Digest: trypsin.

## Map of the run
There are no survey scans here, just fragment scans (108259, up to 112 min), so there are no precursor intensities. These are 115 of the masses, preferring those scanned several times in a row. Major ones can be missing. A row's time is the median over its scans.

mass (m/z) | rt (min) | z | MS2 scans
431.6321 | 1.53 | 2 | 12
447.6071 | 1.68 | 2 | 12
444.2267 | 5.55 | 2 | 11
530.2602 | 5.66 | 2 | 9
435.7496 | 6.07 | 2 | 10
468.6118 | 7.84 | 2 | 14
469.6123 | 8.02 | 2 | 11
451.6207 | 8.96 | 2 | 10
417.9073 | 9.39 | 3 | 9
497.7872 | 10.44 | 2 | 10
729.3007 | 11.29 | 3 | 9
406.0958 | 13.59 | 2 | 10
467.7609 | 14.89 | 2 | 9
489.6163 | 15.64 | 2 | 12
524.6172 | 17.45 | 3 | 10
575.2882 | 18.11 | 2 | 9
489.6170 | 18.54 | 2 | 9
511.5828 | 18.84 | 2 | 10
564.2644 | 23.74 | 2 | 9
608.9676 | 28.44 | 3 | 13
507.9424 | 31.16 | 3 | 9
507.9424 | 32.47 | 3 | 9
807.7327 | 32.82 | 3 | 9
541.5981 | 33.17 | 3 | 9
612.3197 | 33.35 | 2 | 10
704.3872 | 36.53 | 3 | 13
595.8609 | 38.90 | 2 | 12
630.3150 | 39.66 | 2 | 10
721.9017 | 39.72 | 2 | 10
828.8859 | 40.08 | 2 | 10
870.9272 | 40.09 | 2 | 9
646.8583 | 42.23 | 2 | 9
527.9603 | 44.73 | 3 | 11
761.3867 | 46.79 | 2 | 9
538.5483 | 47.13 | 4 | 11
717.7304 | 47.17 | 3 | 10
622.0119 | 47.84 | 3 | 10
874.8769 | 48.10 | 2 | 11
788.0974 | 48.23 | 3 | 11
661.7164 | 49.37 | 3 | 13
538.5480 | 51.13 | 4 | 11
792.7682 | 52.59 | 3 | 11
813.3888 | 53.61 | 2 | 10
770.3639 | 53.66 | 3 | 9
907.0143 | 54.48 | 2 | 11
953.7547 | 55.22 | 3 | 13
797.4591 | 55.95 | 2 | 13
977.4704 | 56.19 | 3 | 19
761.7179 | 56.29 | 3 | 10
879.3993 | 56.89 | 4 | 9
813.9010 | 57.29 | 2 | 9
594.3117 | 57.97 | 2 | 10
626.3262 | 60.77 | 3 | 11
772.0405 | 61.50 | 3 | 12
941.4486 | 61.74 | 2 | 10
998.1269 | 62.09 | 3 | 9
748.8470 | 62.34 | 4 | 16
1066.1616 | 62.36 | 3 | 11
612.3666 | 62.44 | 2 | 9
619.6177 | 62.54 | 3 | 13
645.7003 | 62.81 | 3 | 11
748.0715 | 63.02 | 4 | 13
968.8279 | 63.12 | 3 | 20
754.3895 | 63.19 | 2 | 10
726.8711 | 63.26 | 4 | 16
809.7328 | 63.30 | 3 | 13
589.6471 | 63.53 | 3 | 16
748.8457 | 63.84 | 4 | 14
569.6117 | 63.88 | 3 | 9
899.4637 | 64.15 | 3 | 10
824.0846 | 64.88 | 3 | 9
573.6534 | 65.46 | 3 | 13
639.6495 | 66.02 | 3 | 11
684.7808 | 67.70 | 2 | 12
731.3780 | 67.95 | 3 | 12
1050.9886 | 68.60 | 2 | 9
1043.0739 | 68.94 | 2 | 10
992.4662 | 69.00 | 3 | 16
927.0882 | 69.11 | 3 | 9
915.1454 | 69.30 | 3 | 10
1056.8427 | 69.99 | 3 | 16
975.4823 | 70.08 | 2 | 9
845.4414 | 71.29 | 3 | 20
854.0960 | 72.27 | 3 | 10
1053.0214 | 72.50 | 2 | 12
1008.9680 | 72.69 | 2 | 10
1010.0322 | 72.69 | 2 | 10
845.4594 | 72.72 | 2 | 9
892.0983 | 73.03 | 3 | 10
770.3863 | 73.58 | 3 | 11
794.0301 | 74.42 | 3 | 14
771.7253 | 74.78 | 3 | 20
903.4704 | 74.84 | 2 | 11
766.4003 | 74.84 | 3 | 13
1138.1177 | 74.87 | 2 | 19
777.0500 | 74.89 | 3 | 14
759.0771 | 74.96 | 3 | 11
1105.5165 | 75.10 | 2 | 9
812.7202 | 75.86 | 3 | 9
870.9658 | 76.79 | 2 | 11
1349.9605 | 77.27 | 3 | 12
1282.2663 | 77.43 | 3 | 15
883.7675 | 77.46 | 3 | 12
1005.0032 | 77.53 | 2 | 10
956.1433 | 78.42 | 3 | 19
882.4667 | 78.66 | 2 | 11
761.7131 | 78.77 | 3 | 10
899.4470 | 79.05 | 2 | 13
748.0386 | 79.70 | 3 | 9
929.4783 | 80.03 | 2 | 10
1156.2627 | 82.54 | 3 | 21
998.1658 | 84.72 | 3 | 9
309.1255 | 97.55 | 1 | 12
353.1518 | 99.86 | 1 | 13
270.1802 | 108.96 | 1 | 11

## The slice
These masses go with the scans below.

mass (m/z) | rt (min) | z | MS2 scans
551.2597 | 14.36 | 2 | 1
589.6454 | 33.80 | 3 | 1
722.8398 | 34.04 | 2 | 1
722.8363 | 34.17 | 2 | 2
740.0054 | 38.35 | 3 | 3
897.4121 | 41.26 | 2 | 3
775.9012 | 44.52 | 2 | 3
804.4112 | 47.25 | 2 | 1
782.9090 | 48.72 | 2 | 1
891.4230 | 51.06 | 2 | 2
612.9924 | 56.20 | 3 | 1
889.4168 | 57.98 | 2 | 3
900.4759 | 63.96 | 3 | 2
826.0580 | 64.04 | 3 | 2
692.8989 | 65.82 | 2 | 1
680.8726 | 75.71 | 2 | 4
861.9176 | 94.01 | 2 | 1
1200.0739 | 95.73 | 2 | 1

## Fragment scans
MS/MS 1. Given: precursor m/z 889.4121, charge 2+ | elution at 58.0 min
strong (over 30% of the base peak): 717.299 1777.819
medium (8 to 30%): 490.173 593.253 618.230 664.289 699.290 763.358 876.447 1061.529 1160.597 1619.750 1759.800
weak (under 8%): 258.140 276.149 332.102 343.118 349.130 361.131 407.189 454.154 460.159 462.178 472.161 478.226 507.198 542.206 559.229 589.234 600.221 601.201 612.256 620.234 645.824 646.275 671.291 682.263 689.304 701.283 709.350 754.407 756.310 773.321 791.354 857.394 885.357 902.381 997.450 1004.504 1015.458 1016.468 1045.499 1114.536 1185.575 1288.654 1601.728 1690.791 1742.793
Matched peaks: 276.149 y(2) +EK, 407.189 y(3) +M, 478.226 y(4) +A, 593.253 y(5) +D, 664.289 y(6) +A, 763.358 y(7) +V, 876.447 y(8) +L, 1004.504 y(9) +Q, 1061.529 y(10) +G, 1160.597 y(11) +V, 1288.654 y(12) +Q, 709.350 y(13)^2+ +E, 1619.750 y(15) +SD, 1690.791 y(16) +A, 361.131 b(4), 490.173 b(5) +E, 618.230 b(6) +Q, 717.299 b(7) +V, 902.381 b(9) +GQ, 1015.458 b(10) +L, 1114.536 b(11) +V, 1185.575 b(12) +A, 258.140 y(2)-H2O, 646.275 y(6)-H2O, 1601.728 y(15)-H2O, 343.118 b(4)-H2O, 472.161 b(5)-H2O, 600.221 b(6)-H2O, 601.201 b(6)-NH3, 699.290 b(7)-H2O, 756.310 b(8)-H2O, 885.357 b(9)-NH3, 997.450 b(10)-H2O, 462.178 a(5), 689.304 a(7), 1777.819 parent, 1016.468 b(10) M+1
Potential peptides:
#1 SASDEQVGQLVADAMEK, probability 99%

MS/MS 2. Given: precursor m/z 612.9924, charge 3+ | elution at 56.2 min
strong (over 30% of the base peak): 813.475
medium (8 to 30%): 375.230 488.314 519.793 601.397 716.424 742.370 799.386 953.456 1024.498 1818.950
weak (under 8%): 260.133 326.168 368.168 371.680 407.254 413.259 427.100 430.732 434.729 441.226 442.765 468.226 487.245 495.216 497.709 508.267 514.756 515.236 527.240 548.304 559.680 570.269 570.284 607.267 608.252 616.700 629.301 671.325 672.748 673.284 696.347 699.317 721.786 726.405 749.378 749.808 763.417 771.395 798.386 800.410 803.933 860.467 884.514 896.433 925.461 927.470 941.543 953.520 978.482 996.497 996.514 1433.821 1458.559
Matched peaks: 375.230 y(3) +TVR, 488.314 y(4) +I, 601.397 y(5) +L, 716.424 y(6) +D, 813.475 y(7) +P, 884.514 y(8) +A, 442.765 y(8)^2+, 941.543 y(9) +G, 519.793 y(10)^2+ +P, 548.304 y(11)^2+ +G, 803.933 y(16)^2+, 368.168 b(3) +MVH, 515.236 b(4) +F, 671.325 b(6) +VG, 742.370 b(7) +A, 371.680 b(7)^2+, 799.386 b(8) +G, 896.433 b(9) +P, 953.456 b(10) +G, 1024.498 b(11) +A, 726.405 y(15)-H2O^2+, 468.226 b(10)-H2O^2+, 487.245 a(4), 771.395 a(8), 925.461 a(10), 996.497 a(11), 326.168 internal PDL
Potential peptides:
#1 MVHFVGAGPGAPDLITVR, probability 99%

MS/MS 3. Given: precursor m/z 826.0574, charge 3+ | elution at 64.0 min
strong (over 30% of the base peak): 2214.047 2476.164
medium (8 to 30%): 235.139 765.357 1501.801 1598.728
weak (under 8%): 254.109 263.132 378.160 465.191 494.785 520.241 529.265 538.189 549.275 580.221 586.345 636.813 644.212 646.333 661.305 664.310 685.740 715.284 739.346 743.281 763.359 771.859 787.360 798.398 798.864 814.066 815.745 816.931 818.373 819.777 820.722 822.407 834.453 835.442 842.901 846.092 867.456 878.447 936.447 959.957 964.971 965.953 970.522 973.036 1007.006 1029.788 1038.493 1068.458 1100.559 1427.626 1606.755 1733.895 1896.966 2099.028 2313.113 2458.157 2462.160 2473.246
Matched peaks: 549.275 y(5), 664.310 y(6) +D, 765.357 y(7) +T, 878.447 y(8) +I, 646.333 y(12)^2+, 1501.801 y(14) +PI, 816.931 y(15)^2+ +M, 1733.895 y(16) +T, 867.456 y(16)^2+, 1896.966 y(17) +Y, 2099.028 y(19) +SD, 2214.047 y(20) +D, 2313.113 y(21) +V, 263.132 b(2) +YV, 378.160 b(3) +D, 465.191 b(4) +S, 580.221 b(5) +D, 743.281 b(6) +Y, 1598.728 b(14), 235.139 a(2), 715.284 a(6), 2476.164 parent
Potential peptides:
#1 YVDSDYTMPIKDLGITDSDISK, probability 99%

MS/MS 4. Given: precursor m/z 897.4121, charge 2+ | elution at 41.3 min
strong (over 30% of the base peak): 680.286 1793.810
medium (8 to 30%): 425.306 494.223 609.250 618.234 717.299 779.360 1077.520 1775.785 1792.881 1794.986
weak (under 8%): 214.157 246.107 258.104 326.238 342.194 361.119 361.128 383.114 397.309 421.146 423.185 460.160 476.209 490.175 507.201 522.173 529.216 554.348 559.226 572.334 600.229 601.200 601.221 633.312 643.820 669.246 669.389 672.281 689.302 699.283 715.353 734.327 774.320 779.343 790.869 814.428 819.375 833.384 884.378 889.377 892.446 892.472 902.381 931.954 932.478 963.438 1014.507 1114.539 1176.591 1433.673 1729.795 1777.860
Compared with scan 1, this peptide measures about 16.00 Da heavier. Recurring here: scan 1's b(5), b(6), b(7), b(9) and b(11). Shifted by that mass: that scan's y(3) to 423.185, y(4) to 494.223, y(5) to 609.250, y(6) to 680.286, y(7) to 779.360.
Matched peaks: 423.185 y(3) +M(ox)EK, 494.223 y(4) +A, 609.250 y(5) +D, 680.286 y(6) +A, 779.360 y(7) +V, 892.446 y(8) +L, 1077.520 y(10) +GQ, 1176.591 y(11) +V, 1433.673 y(13) +EQ, 246.107 b(3) +SAS, 490.175 b(5) +DE, 618.234 b(6) +Q, 717.299 b(7) +V, 774.320 b(8) +G, 902.381 b(9) +Q, 1114.539 b(11) +LV, 476.209 y(4)-H2O, 643.820 y(12)-H2O^2+, 600.229 b(6)-H2O, 601.200 b(6)-NH3, 699.283 b(7)-H2O, 884.378 b(9)-H2O, 689.302 a(7), 1793.810 parent
Potential peptides:
#1 SASDEQVGQLVADAM(ox)EK, probability 99%

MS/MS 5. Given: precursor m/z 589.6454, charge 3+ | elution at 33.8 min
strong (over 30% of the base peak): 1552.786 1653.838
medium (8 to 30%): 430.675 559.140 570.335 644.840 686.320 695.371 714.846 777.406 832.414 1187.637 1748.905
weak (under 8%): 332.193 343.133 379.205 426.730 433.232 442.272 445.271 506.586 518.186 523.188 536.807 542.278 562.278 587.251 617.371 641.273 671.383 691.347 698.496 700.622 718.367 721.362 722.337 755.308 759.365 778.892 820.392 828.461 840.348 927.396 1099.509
Matched peaks: 617.371 y(5), 536.807 y(9)^2+, 1187.637 y(10) +D, 644.840 y(11)^2+ +T, 695.371 y(12)^2+ +T, 1552.786 y(13) +Y, 1653.838 y(14) +T, 562.278 b(5)-H2O
Potential peptides:
#1 LTYTTDTRPTESILR, probability 95%
Apparently also in the isolation window: TFHSGGVAGGDITQGLPR [z=3] - 442.272 y(4), 570.335 y(5), 587.251 b(6), 671.383 y(6), 686.320 b(7), 1099.509 b(12)

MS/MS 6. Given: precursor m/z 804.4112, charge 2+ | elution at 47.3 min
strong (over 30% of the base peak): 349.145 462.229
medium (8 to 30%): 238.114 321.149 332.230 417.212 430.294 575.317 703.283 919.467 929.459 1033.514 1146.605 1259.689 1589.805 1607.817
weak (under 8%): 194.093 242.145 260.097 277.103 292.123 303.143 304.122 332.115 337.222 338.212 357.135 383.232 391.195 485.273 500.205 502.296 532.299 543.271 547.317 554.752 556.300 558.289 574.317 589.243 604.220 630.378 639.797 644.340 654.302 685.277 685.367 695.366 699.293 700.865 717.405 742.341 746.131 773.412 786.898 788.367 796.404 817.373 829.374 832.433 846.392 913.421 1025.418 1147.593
Matched peaks: 430.294 y(4), 630.378 y(6) +EA, 717.405 y(7) +S, 832.433 y(8) +D, 919.467 y(9) +S, 1033.514 y(10) +N, 1146.605 y(11) +I, 1259.689 y(12) +L, 349.145 b(2) +(cam)-YQ, 462.229 b(3) +L, 575.317 b(4) +I, 685.367 y(13)-H2O^2+, 332.115 b(2)-NH3, 558.289 b(4)-NH3, 321.149 a(2), 547.317 a(4), 1607.817 parent
Potential peptides:
#1 (cam)-YQLINSDSEAVLAK, probability 70%
#2 something else, probability 30%

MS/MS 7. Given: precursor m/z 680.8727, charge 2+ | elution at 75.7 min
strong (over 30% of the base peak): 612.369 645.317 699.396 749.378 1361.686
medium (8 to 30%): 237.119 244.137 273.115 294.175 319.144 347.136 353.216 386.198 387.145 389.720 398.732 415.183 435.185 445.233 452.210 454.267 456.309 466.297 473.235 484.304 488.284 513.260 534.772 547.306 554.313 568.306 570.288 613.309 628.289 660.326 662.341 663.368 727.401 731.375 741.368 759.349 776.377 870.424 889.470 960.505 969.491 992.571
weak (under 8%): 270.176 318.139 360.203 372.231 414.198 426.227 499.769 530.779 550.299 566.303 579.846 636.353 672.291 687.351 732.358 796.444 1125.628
Matched peaks: 237.119 y(2) +FA, 452.210 y(4) +TN, 662.341 y(6) +PI, 749.378 y(7) +S, 484.304 b(5), 612.369 b(6) +Q, 699.396 b(7) +S, 796.444 b(8) +P, 435.185 y(4)-NH3, 645.317 y(6)-NH3, 731.375 y(7)-H2O, 732.358 y(7)-NH3, 353.216 b(4)-H2O, 466.297 b(5)-H2O, 992.571 b(10)-H2O, 456.309 a(5), 386.198 internal GSIQ, 426.227 internal IQSP
Potential peptides:
#1 LLGSIQSPITNFA, probability 95%

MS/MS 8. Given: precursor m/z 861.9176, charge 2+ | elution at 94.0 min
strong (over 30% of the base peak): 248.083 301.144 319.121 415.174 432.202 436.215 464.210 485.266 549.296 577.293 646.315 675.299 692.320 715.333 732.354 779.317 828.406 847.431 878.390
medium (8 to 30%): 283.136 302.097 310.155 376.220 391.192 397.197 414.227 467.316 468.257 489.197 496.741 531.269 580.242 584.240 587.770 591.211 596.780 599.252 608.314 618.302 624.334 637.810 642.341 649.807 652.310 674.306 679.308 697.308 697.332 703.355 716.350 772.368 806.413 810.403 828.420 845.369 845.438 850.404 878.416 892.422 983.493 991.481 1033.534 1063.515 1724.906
Matched peaks: 248.083 y(2) +N(deam)N, 319.121 y(3) +A, 432.202 y(4) +I, 531.269 y(5) +V, 618.302 y(6) +S, 732.354 y(7) +N, 845.438 y(8) +I, 301.144 b(3) +VSN, 464.210 b(4) +Y, 577.293 b(5) +I, 692.320 b(6) +D, 878.416 b(7) +W, 991.481 b(8) +I, 302.097 y(3)-NH3, 415.174 y(4)-NH3, 715.333 y(7)-NH3, 828.406 y(8)-NH3, 283.136 b(3)-H2O, 674.306 b(6)-H2O, 675.299 b(6)-NH3, 436.215 a(4), 549.296 a(5), 850.404 a(7), 391.192 internal NYI
Potential peptides:
#1 VSNYIDWINSVIAN(deam)N, probability 60%
#2 VSNYIDWINSVIANN(deam), probability 35%

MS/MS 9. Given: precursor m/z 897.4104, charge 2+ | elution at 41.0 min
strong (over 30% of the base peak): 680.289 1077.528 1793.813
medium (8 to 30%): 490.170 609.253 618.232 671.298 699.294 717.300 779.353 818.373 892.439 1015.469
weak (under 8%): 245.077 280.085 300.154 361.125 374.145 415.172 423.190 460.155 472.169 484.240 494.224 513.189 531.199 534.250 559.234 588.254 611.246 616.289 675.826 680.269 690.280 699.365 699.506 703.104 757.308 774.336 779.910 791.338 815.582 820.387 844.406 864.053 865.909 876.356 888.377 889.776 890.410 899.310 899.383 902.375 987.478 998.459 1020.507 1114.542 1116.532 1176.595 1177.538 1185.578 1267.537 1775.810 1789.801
Same precursor as scan 4 and at about the same time. Shared peaks include scan 4's y(3), y(4), y(5), y(6), y(7), y(8), y(10) and y(11).
Matched peaks: 423.190 y(3) +M(ox)EK, 494.224 y(4) +A, 609.253 y(5) +D, 680.289 y(6) +A, 779.353 y(7) +V, 892.439 y(8) +L, 1020.507 y(9) +Q, 1077.528 y(10) +G, 1176.595 y(11) +V, 818.373 y(15)^2+, 490.170 b(5), 618.232 b(6) +Q, 717.300 b(7) +V, 774.336 b(8) +G, 902.375 b(9) +Q, 1015.469 b(10) +L, 1114.542 b(11) +V, 1185.578 b(12) +A, 616.289 y(6)-CH4SO, 472.169 b(5)-H2O, 699.294 b(7)-H2O, 757.308 b(8)-NH3, 998.459 b(10)-NH3, 1793.813 parent, 245.077 internal DE
Potential peptides:
#1 SASDEQVGQLVADAM(ox)EK, probability 99%

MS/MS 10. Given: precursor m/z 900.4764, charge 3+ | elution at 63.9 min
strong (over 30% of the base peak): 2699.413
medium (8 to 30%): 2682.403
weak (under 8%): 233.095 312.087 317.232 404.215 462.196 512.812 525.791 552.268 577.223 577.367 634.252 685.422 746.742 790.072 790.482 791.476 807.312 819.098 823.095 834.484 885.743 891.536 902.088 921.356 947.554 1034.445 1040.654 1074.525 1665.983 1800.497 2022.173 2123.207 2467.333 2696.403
Matched peaks: 685.422 y(7), 1040.654 y(10) +NIK, 577.367 y(11)^2+ +I, 1665.983 y(16), 2022.173 y(19) +ENI, 2123.207 y(20) +T, 2467.333 y(23) +TQD, 233.095 b(2) +MT, 462.196 b(4) +TQ, 577.223 b(5) +D, 807.312 b(7) +TE, 921.356 b(8) +N, 1034.445 b(9) +I, 2699.413 parent
Potential peptides:
#1 MTTQDTENISPQSLINIKPVTAAVK, probability 90%

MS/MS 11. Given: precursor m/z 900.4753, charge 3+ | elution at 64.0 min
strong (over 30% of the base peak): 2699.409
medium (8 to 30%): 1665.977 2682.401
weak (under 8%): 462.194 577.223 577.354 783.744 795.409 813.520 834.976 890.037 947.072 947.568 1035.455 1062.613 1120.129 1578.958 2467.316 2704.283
The same precursor as scan 10 and at about the same time. Shared peaks include scan 10's b(4), b(5), y(16) and y(23).
Matched peaks: 813.520 y(8), 1578.958 y(15), 1665.977 y(16) +S, 890.037 y(17)^2+ +I, 947.072 y(18)^2+ +N, 2467.316 y(23), 462.194 b(4), 577.223 b(5) +D, 2699.409 parent
Potential peptides:
#1 MTTQDTENISPQSLINIKPVTAAVK, probability 90%

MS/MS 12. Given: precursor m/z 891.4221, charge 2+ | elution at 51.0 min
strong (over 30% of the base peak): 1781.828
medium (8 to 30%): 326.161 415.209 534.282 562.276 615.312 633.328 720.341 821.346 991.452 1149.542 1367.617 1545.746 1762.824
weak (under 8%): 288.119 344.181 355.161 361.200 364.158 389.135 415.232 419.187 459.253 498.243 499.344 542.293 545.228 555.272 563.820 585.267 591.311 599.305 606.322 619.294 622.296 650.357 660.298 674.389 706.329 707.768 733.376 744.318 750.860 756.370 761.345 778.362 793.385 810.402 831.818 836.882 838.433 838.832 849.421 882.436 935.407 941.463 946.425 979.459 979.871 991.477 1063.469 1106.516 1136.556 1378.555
Matched peaks: 361.200 y(2) +WR, 562.276 y(4) +SN, 619.294 y(5) +G, 706.329 y(6) +S, 821.346 y(7) +D, 991.452 y(9) +GL, 1149.542 y(11) +SA, 1367.617 y(13) +FA, 344.181 b(3) +LTE, 633.328 b(6) +AFA, 615.312 b(6)-H2O, 882.436 parent-H2O^2+
Potential peptides:
#1 LTEAFASAGLDSGSNWR, probability 99%

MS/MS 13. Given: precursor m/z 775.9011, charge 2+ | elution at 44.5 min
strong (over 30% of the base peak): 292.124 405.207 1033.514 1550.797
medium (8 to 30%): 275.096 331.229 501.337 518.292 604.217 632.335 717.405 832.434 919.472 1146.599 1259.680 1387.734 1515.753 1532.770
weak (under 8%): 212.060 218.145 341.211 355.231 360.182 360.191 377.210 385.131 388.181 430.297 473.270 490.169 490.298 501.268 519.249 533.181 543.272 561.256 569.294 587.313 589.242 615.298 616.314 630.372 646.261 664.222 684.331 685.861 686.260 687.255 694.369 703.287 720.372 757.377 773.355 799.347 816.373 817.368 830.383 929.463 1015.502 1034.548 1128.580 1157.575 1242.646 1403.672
Matched peaks: 218.145 y(2) +AK, 331.229 y(3) +L, 430.297 y(4) +V, 501.337 y(5) +A, 630.372 y(6) +E, 717.405 y(7) +S, 832.434 y(8) +D, 919.472 y(9) +S, 1033.514 y(10) +N, 1146.599 y(11) +I, 1259.680 y(12) +L, 1387.734 y(13) +Q, 694.369 y(13)^2+, 292.124 b(2) +YQ, 405.207 b(3) +L, 518.292 b(4) +I, 632.335 b(5) +N, 1015.502 y(10)-H2O, 1128.580 y(11)-H2O, 1242.646 y(12)-NH3, 685.861 y(13)-NH3^2+, 275.096 b(2)-NH3, 388.181 b(3)-NH3, 501.268 b(4)-NH3, 615.298 b(5)-NH3, 816.373 b(7)-H2O, 817.368 b(7)-NH3, 377.210 a(3), 490.298 a(4), 1550.797 parent, 355.231 internal QLI
Potential peptides:
#1 YQLINSDSEAVLAK, probability 99%

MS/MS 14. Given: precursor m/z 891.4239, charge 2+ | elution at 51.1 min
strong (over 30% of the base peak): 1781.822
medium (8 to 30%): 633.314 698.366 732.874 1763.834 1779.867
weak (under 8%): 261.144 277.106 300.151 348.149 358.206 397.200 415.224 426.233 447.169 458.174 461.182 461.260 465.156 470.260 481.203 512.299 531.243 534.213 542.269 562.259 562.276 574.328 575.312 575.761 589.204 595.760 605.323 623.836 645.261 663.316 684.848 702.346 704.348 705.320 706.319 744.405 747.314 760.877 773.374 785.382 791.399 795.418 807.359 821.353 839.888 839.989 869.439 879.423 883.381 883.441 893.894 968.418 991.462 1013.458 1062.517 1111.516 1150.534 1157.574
The same precursor as scan 12 and at about the same time. Recurring here: that scan's b(6), y(4), y(6), y(7) and y(9).
Matched peaks: 562.276 y(4), 706.319 y(6) +SG, 821.353 y(7) +D, 991.462 y(9) +GL, 1062.517 y(10) +A, 415.224 b(4), 633.314 b(6) +FA, 791.399 b(8) +SA, 702.346 b(7)-H2O, 773.374 b(8)-H2O
Potential peptides:
#1 LTEAFASAGLDSGSNWR, probability 85%
#2 something else, probability 15%

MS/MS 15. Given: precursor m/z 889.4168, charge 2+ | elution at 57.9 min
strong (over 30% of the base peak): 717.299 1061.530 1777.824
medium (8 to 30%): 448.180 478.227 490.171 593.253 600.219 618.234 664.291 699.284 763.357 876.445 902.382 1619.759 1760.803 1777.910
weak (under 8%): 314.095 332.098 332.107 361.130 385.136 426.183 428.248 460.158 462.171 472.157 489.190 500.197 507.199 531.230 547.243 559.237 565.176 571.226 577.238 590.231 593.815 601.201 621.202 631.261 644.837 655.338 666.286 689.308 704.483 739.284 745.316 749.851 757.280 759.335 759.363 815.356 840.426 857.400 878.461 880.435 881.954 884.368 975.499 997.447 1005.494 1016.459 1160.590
The same precursor as scan 1 and at about the same time. Shared peaks include scan 1's y(4), y(5), y(6), y(7), y(8), y(10), y(11) and y(15).
Matched peaks: 478.227 y(4), 593.253 y(5) +D, 664.291 y(6) +A, 763.357 y(7) +V, 876.445 y(8) +L, 1061.530 y(10) +GQ, 1160.590 y(11) +V, 644.837 y(12)^2+ +Q, 1619.759 y(15) +SDE, 361.130 b(4), 490.171 b(5) +E, 618.234 b(6) +Q, 717.299 b(7) +V, 902.382 b(9) +GQ, 472.157 b(5)-H2O, 600.219 b(6)-H2O, 601.201 b(6)-NH3, 699.284 b(7)-H2O, 757.280 b(8)-NH3, 884.368 b(9)-H2O, 997.447 b(10)-H2O, 689.308 a(7), 1777.824 parent, 314.095 internal SDE-H2O, 332.107 internal SDE
Potential peptides:
#1 SASDEQVGQLVADAMEK, probability 99%

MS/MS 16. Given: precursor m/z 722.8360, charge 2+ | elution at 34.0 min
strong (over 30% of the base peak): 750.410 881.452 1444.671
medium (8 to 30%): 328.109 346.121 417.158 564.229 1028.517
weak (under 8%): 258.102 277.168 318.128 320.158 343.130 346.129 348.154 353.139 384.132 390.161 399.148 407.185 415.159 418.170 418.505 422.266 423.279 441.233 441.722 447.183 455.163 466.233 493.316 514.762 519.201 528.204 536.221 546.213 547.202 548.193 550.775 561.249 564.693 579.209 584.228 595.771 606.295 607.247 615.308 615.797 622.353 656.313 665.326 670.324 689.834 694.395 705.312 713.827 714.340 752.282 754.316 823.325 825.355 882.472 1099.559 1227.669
Matched peaks: 493.316 y(4), 622.353 y(5) +E, 750.410 y(7) +GA, 881.452 y(8) +M, 441.233 y(8)^2+, 1028.517 y(9) +F, 514.762 y(9)^2+, 1099.559 y(10) +A, 665.326 y(12)^2+ +TE, 346.121 b(3) +DTE, 417.158 b(4) +A, 564.229 b(5) +F, 752.282 b(7) +MG, 823.325 b(8) +A, 606.295 y(11)-NH3^2+, 656.313 y(12)-H2O^2+, 328.109 b(3)-H2O, 399.148 b(4)-H2O, 546.213 b(5)-H2O, 318.128 a(3), 713.827 parent-H2O^2+, 1444.671 parent, 348.154 internal EAF
Potential peptides:
#1 DTEAFMGAEAFKK, probability 99%

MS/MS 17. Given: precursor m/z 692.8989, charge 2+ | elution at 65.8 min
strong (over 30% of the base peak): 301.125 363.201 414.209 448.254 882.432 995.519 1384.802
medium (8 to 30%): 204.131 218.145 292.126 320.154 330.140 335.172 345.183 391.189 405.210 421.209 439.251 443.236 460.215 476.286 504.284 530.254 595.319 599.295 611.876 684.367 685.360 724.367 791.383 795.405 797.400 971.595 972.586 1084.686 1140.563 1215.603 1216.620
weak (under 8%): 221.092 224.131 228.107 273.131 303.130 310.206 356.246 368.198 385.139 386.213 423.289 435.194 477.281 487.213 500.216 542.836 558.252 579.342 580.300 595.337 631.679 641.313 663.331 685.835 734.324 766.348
Matched peaks: -
Potential peptides: none found

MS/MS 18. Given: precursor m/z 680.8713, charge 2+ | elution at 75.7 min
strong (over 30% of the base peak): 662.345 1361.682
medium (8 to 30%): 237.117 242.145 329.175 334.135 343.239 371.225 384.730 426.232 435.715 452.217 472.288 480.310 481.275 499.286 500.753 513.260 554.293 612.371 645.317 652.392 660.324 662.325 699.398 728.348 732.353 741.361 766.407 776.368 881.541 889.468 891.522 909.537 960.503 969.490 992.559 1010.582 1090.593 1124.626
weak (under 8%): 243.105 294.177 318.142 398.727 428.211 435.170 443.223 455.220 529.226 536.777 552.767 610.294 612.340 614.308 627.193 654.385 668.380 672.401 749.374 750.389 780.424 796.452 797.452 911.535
The same precursor as scan 7 and at about the same time. The peaks in common include that scan's b(6), b(7), b(8), y(4), y(6) and y(7).
Matched peaks: 452.217 y(4), 662.345 y(6) +PI, 749.374 y(7) +S, 371.225 b(4), 612.371 b(6) +IQ, 699.398 b(7) +S, 796.452 b(8) +P, 909.537 b(9) +I, 1010.582 b(10) +T, 1124.626 b(11) +N, 334.135 y(3)-NH3, 645.317 y(6)-NH3, 732.353 y(7)-NH3, 891.522 b(9)-H2O, 992.559 b(10)-H2O, 881.541 a(9), 426.232 internal IQSP
Potential peptides:
#1 LLGSIQSPITNFA, probability 90%
#2 LLGSQISPITNFA, probability 5%

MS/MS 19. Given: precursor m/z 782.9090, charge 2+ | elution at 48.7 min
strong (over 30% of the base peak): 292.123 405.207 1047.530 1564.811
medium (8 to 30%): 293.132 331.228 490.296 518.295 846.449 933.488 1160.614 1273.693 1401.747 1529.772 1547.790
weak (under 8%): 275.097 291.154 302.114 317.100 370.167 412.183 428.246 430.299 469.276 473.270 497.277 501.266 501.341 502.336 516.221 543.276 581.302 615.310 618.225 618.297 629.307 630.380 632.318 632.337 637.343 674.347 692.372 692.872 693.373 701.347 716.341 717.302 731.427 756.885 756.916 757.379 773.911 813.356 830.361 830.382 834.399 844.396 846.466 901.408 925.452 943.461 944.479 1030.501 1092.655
Compared with scan 13, the neutral mass is about 14.02 Da heavier. Shared peaks include that scan's b(2), b(3), b(4), b(5), y(3), y(4) and y(5). Moved by the same mass: scan 13's y(7) to 731.427, y(8) to 846.449, y(9) to 933.488, y(10) to 1047.530, y(11) to 1160.614.
Matched peaks: 331.228 y(3) +LAK, 430.299 y(4) +V, 501.341 y(5) +A, 731.427 y(7) +SE(me), 846.449 y(8) +D, 933.488 y(9) +S, 1047.530 y(10) +N, 1160.614 y(11) +I, 1273.693 y(12) +L, 637.343 y(12)^2+, 1401.747 y(13) +Q, 292.123 b(2) +YQ, 405.207 b(3) +L, 518.295 b(4) +I, 632.337 b(5) +N, 834.399 b(7) +SD, 1030.501 y(10)-NH3, 692.372 y(13)-H2O^2+, 692.872 y(13)-NH3^2+, 275.097 b(2)-NH3, 501.266 b(4)-NH3, 615.310 b(5)-NH3, 701.347 b(6)-H2O, 773.911 parent-H2O^2+, 1564.811 parent, 428.246 internal LINS, 469.276 internal QLIN, 693.373 y(13)-NH3^2+ M+1
Potential peptides:
#1 YQLINSDSE(me)AVLAK, probability 60%
#2 YQLINSD(me)SEAVLAK, probability 5%
#3 something else, probability 35%

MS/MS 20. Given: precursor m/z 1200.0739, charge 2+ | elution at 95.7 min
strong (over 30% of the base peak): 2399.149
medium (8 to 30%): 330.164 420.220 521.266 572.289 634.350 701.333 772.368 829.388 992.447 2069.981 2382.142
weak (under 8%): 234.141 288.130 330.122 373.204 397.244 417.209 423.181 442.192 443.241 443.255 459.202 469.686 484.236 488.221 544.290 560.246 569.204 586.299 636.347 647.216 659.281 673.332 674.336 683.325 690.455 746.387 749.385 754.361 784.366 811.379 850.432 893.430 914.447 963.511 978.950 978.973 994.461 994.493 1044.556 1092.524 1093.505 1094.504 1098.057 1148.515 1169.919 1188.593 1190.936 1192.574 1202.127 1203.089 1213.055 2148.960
Matched peaks: 234.141 y(2) +SK, 420.220 y(3) +W, 521.266 y(4) +T, 634.350 y(5) +I, 749.385 y(6) +D, 850.432 y(7) +T, 963.511 y(8) +L, 914.447 y(16)^2+, 978.950 y(17)^2+ +E, 2069.981 y(18) +L, 330.164 b(3) +TDI, 443.255 b(4) +L, 572.289 b(5) +E, 701.333 b(6) +E, 772.368 b(7) +A, 829.388 b(8) +G, 992.447 b(9) +Y, 1093.505 b(10) +T, 683.325 b(6)-H2O, 754.361 b(7)-H2O, 811.379 b(8)-H2O, 1188.593 b(11)-H2O, 673.332 a(6), 2399.149 parent
Potential peptides:
#1 TDILEEAGYTLDDLTDITWSK, probability 50%
#2 TDILEEAGYTIDDLTDITWSK, probability 50%

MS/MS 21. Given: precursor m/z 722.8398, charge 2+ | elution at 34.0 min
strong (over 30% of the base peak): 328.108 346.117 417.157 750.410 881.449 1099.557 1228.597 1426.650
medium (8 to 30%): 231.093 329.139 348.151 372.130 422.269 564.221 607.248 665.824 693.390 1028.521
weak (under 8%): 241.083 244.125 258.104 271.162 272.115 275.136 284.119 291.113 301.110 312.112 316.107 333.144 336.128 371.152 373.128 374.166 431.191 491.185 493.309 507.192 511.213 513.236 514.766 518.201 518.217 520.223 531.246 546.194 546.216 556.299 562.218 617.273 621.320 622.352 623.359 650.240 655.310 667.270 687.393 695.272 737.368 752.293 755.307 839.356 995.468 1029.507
Same precursor as scan 16 and at about the same time. Shared peaks include that scan's b(7), y(4), y(5), y(7), y(8), y(9), y(9)^2+ and y(10).
Matched peaks: 422.269 y(3) +FKK, 493.309 y(4) +A, 622.352 y(5) +E, 693.390 y(6) +A, 750.410 y(7) +G, 881.449 y(8) +M, 1028.521 y(9) +F, 514.766 y(9)^2+, 1099.557 y(10) +A, 1228.597 y(11) +E, 346.117 b(3) +DTE, 417.157 b(4) +A, 564.221 b(5) +F, 695.272 b(6) +M, 752.293 b(7) +G, 328.108 b(3)-H2O, 546.216 b(5)-H2O, 667.270 a(6), 348.151 internal EAF
Potential peptides:
#1 DTEAFMGAEAFKK, probability 99%

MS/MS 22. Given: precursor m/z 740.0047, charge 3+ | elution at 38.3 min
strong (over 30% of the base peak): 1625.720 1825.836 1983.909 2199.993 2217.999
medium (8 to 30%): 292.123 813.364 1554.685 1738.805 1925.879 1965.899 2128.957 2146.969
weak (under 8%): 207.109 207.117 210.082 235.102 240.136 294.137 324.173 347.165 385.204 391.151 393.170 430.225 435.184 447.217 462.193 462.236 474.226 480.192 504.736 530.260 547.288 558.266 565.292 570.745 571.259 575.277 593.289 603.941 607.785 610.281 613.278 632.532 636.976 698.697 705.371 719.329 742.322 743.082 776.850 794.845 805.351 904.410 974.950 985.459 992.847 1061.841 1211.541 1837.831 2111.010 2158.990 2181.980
Matched peaks: 447.217 y(4), 610.281 y(5) +Y, 1211.541 y(11), 1554.685 y(14) +DDL, 1625.720 y(15) +A, 813.364 y(15)^2+, 1738.805 y(16) +I, 1825.836 y(17) +S, 1983.909 y(19) +GT, 2146.969 y(20) +Y, 593.289 b(6), 904.410 y(17)-H2O^2+, 1965.899 y(19)-H2O, 2128.957 y(20)-H2O, 462.193 b(5)-H2O, 575.277 b(6)-H2O, 207.109 a(2), 565.292 a(6), 2217.999 parent
Potential peptides:
#1 AYGTSIADDLASDKEAYNGEK, probability 90%

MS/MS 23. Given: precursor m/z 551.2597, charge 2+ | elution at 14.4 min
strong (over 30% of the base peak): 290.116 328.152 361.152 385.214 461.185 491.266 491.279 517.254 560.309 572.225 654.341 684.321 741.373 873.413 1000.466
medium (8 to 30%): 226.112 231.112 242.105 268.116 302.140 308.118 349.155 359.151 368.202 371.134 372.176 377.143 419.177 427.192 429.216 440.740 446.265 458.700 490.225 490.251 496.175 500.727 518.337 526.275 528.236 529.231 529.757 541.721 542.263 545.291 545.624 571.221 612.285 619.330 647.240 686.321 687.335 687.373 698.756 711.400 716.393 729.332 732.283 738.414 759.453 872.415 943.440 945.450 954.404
Matched peaks: 491.279 y(5), 654.341 y(6) +Y, 741.373 y(7) +S, 872.415 y(8) +M, 943.440 y(9) +A, 1000.466 y(10) +G, 361.152 b(4), 290.116 internal AMS
Potential peptides:
#1 TGAMSYGSISK, probability 99%

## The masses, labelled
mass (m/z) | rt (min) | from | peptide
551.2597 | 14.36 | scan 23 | TGAMSYGSISK
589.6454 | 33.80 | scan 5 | LTYTTDTRPTESILR
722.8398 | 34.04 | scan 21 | DTEAFMGAEAFKK
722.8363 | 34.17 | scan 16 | DTEAFMGAEAFKK
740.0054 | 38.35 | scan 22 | AYGTSIADDLASDKEAYNGEK
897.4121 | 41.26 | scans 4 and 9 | SASDEQVGQLVADAM(ox)EK
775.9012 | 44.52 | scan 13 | YQLINSDSEAVLAK
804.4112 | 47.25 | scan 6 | (cam)-YQLINSDSEAVLAK (uncertain)
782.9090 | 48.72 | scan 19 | YQLINSDSE(me)AVLAK (uncertain)
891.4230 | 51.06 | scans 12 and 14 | LTEAFASAGLDSGSNWR
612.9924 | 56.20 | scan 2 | MVHFVGAGPGAPDLITVR
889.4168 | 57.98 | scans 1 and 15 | SASDEQVGQLVADAMEK
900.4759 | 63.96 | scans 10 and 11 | MTTQDTENISPQSLINIKPVTAAVK
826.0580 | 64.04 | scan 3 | YVDSDYTMPIKDLGITDSDISK
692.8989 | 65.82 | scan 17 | unlabelled
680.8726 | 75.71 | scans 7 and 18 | LLGSIQSPITNFA
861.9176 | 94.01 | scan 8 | VSNYIDWINSVIAN(deam)N (site uncertain)
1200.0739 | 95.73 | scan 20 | TDILEEAGYTLDDLTDITWSK (I or L uncertain)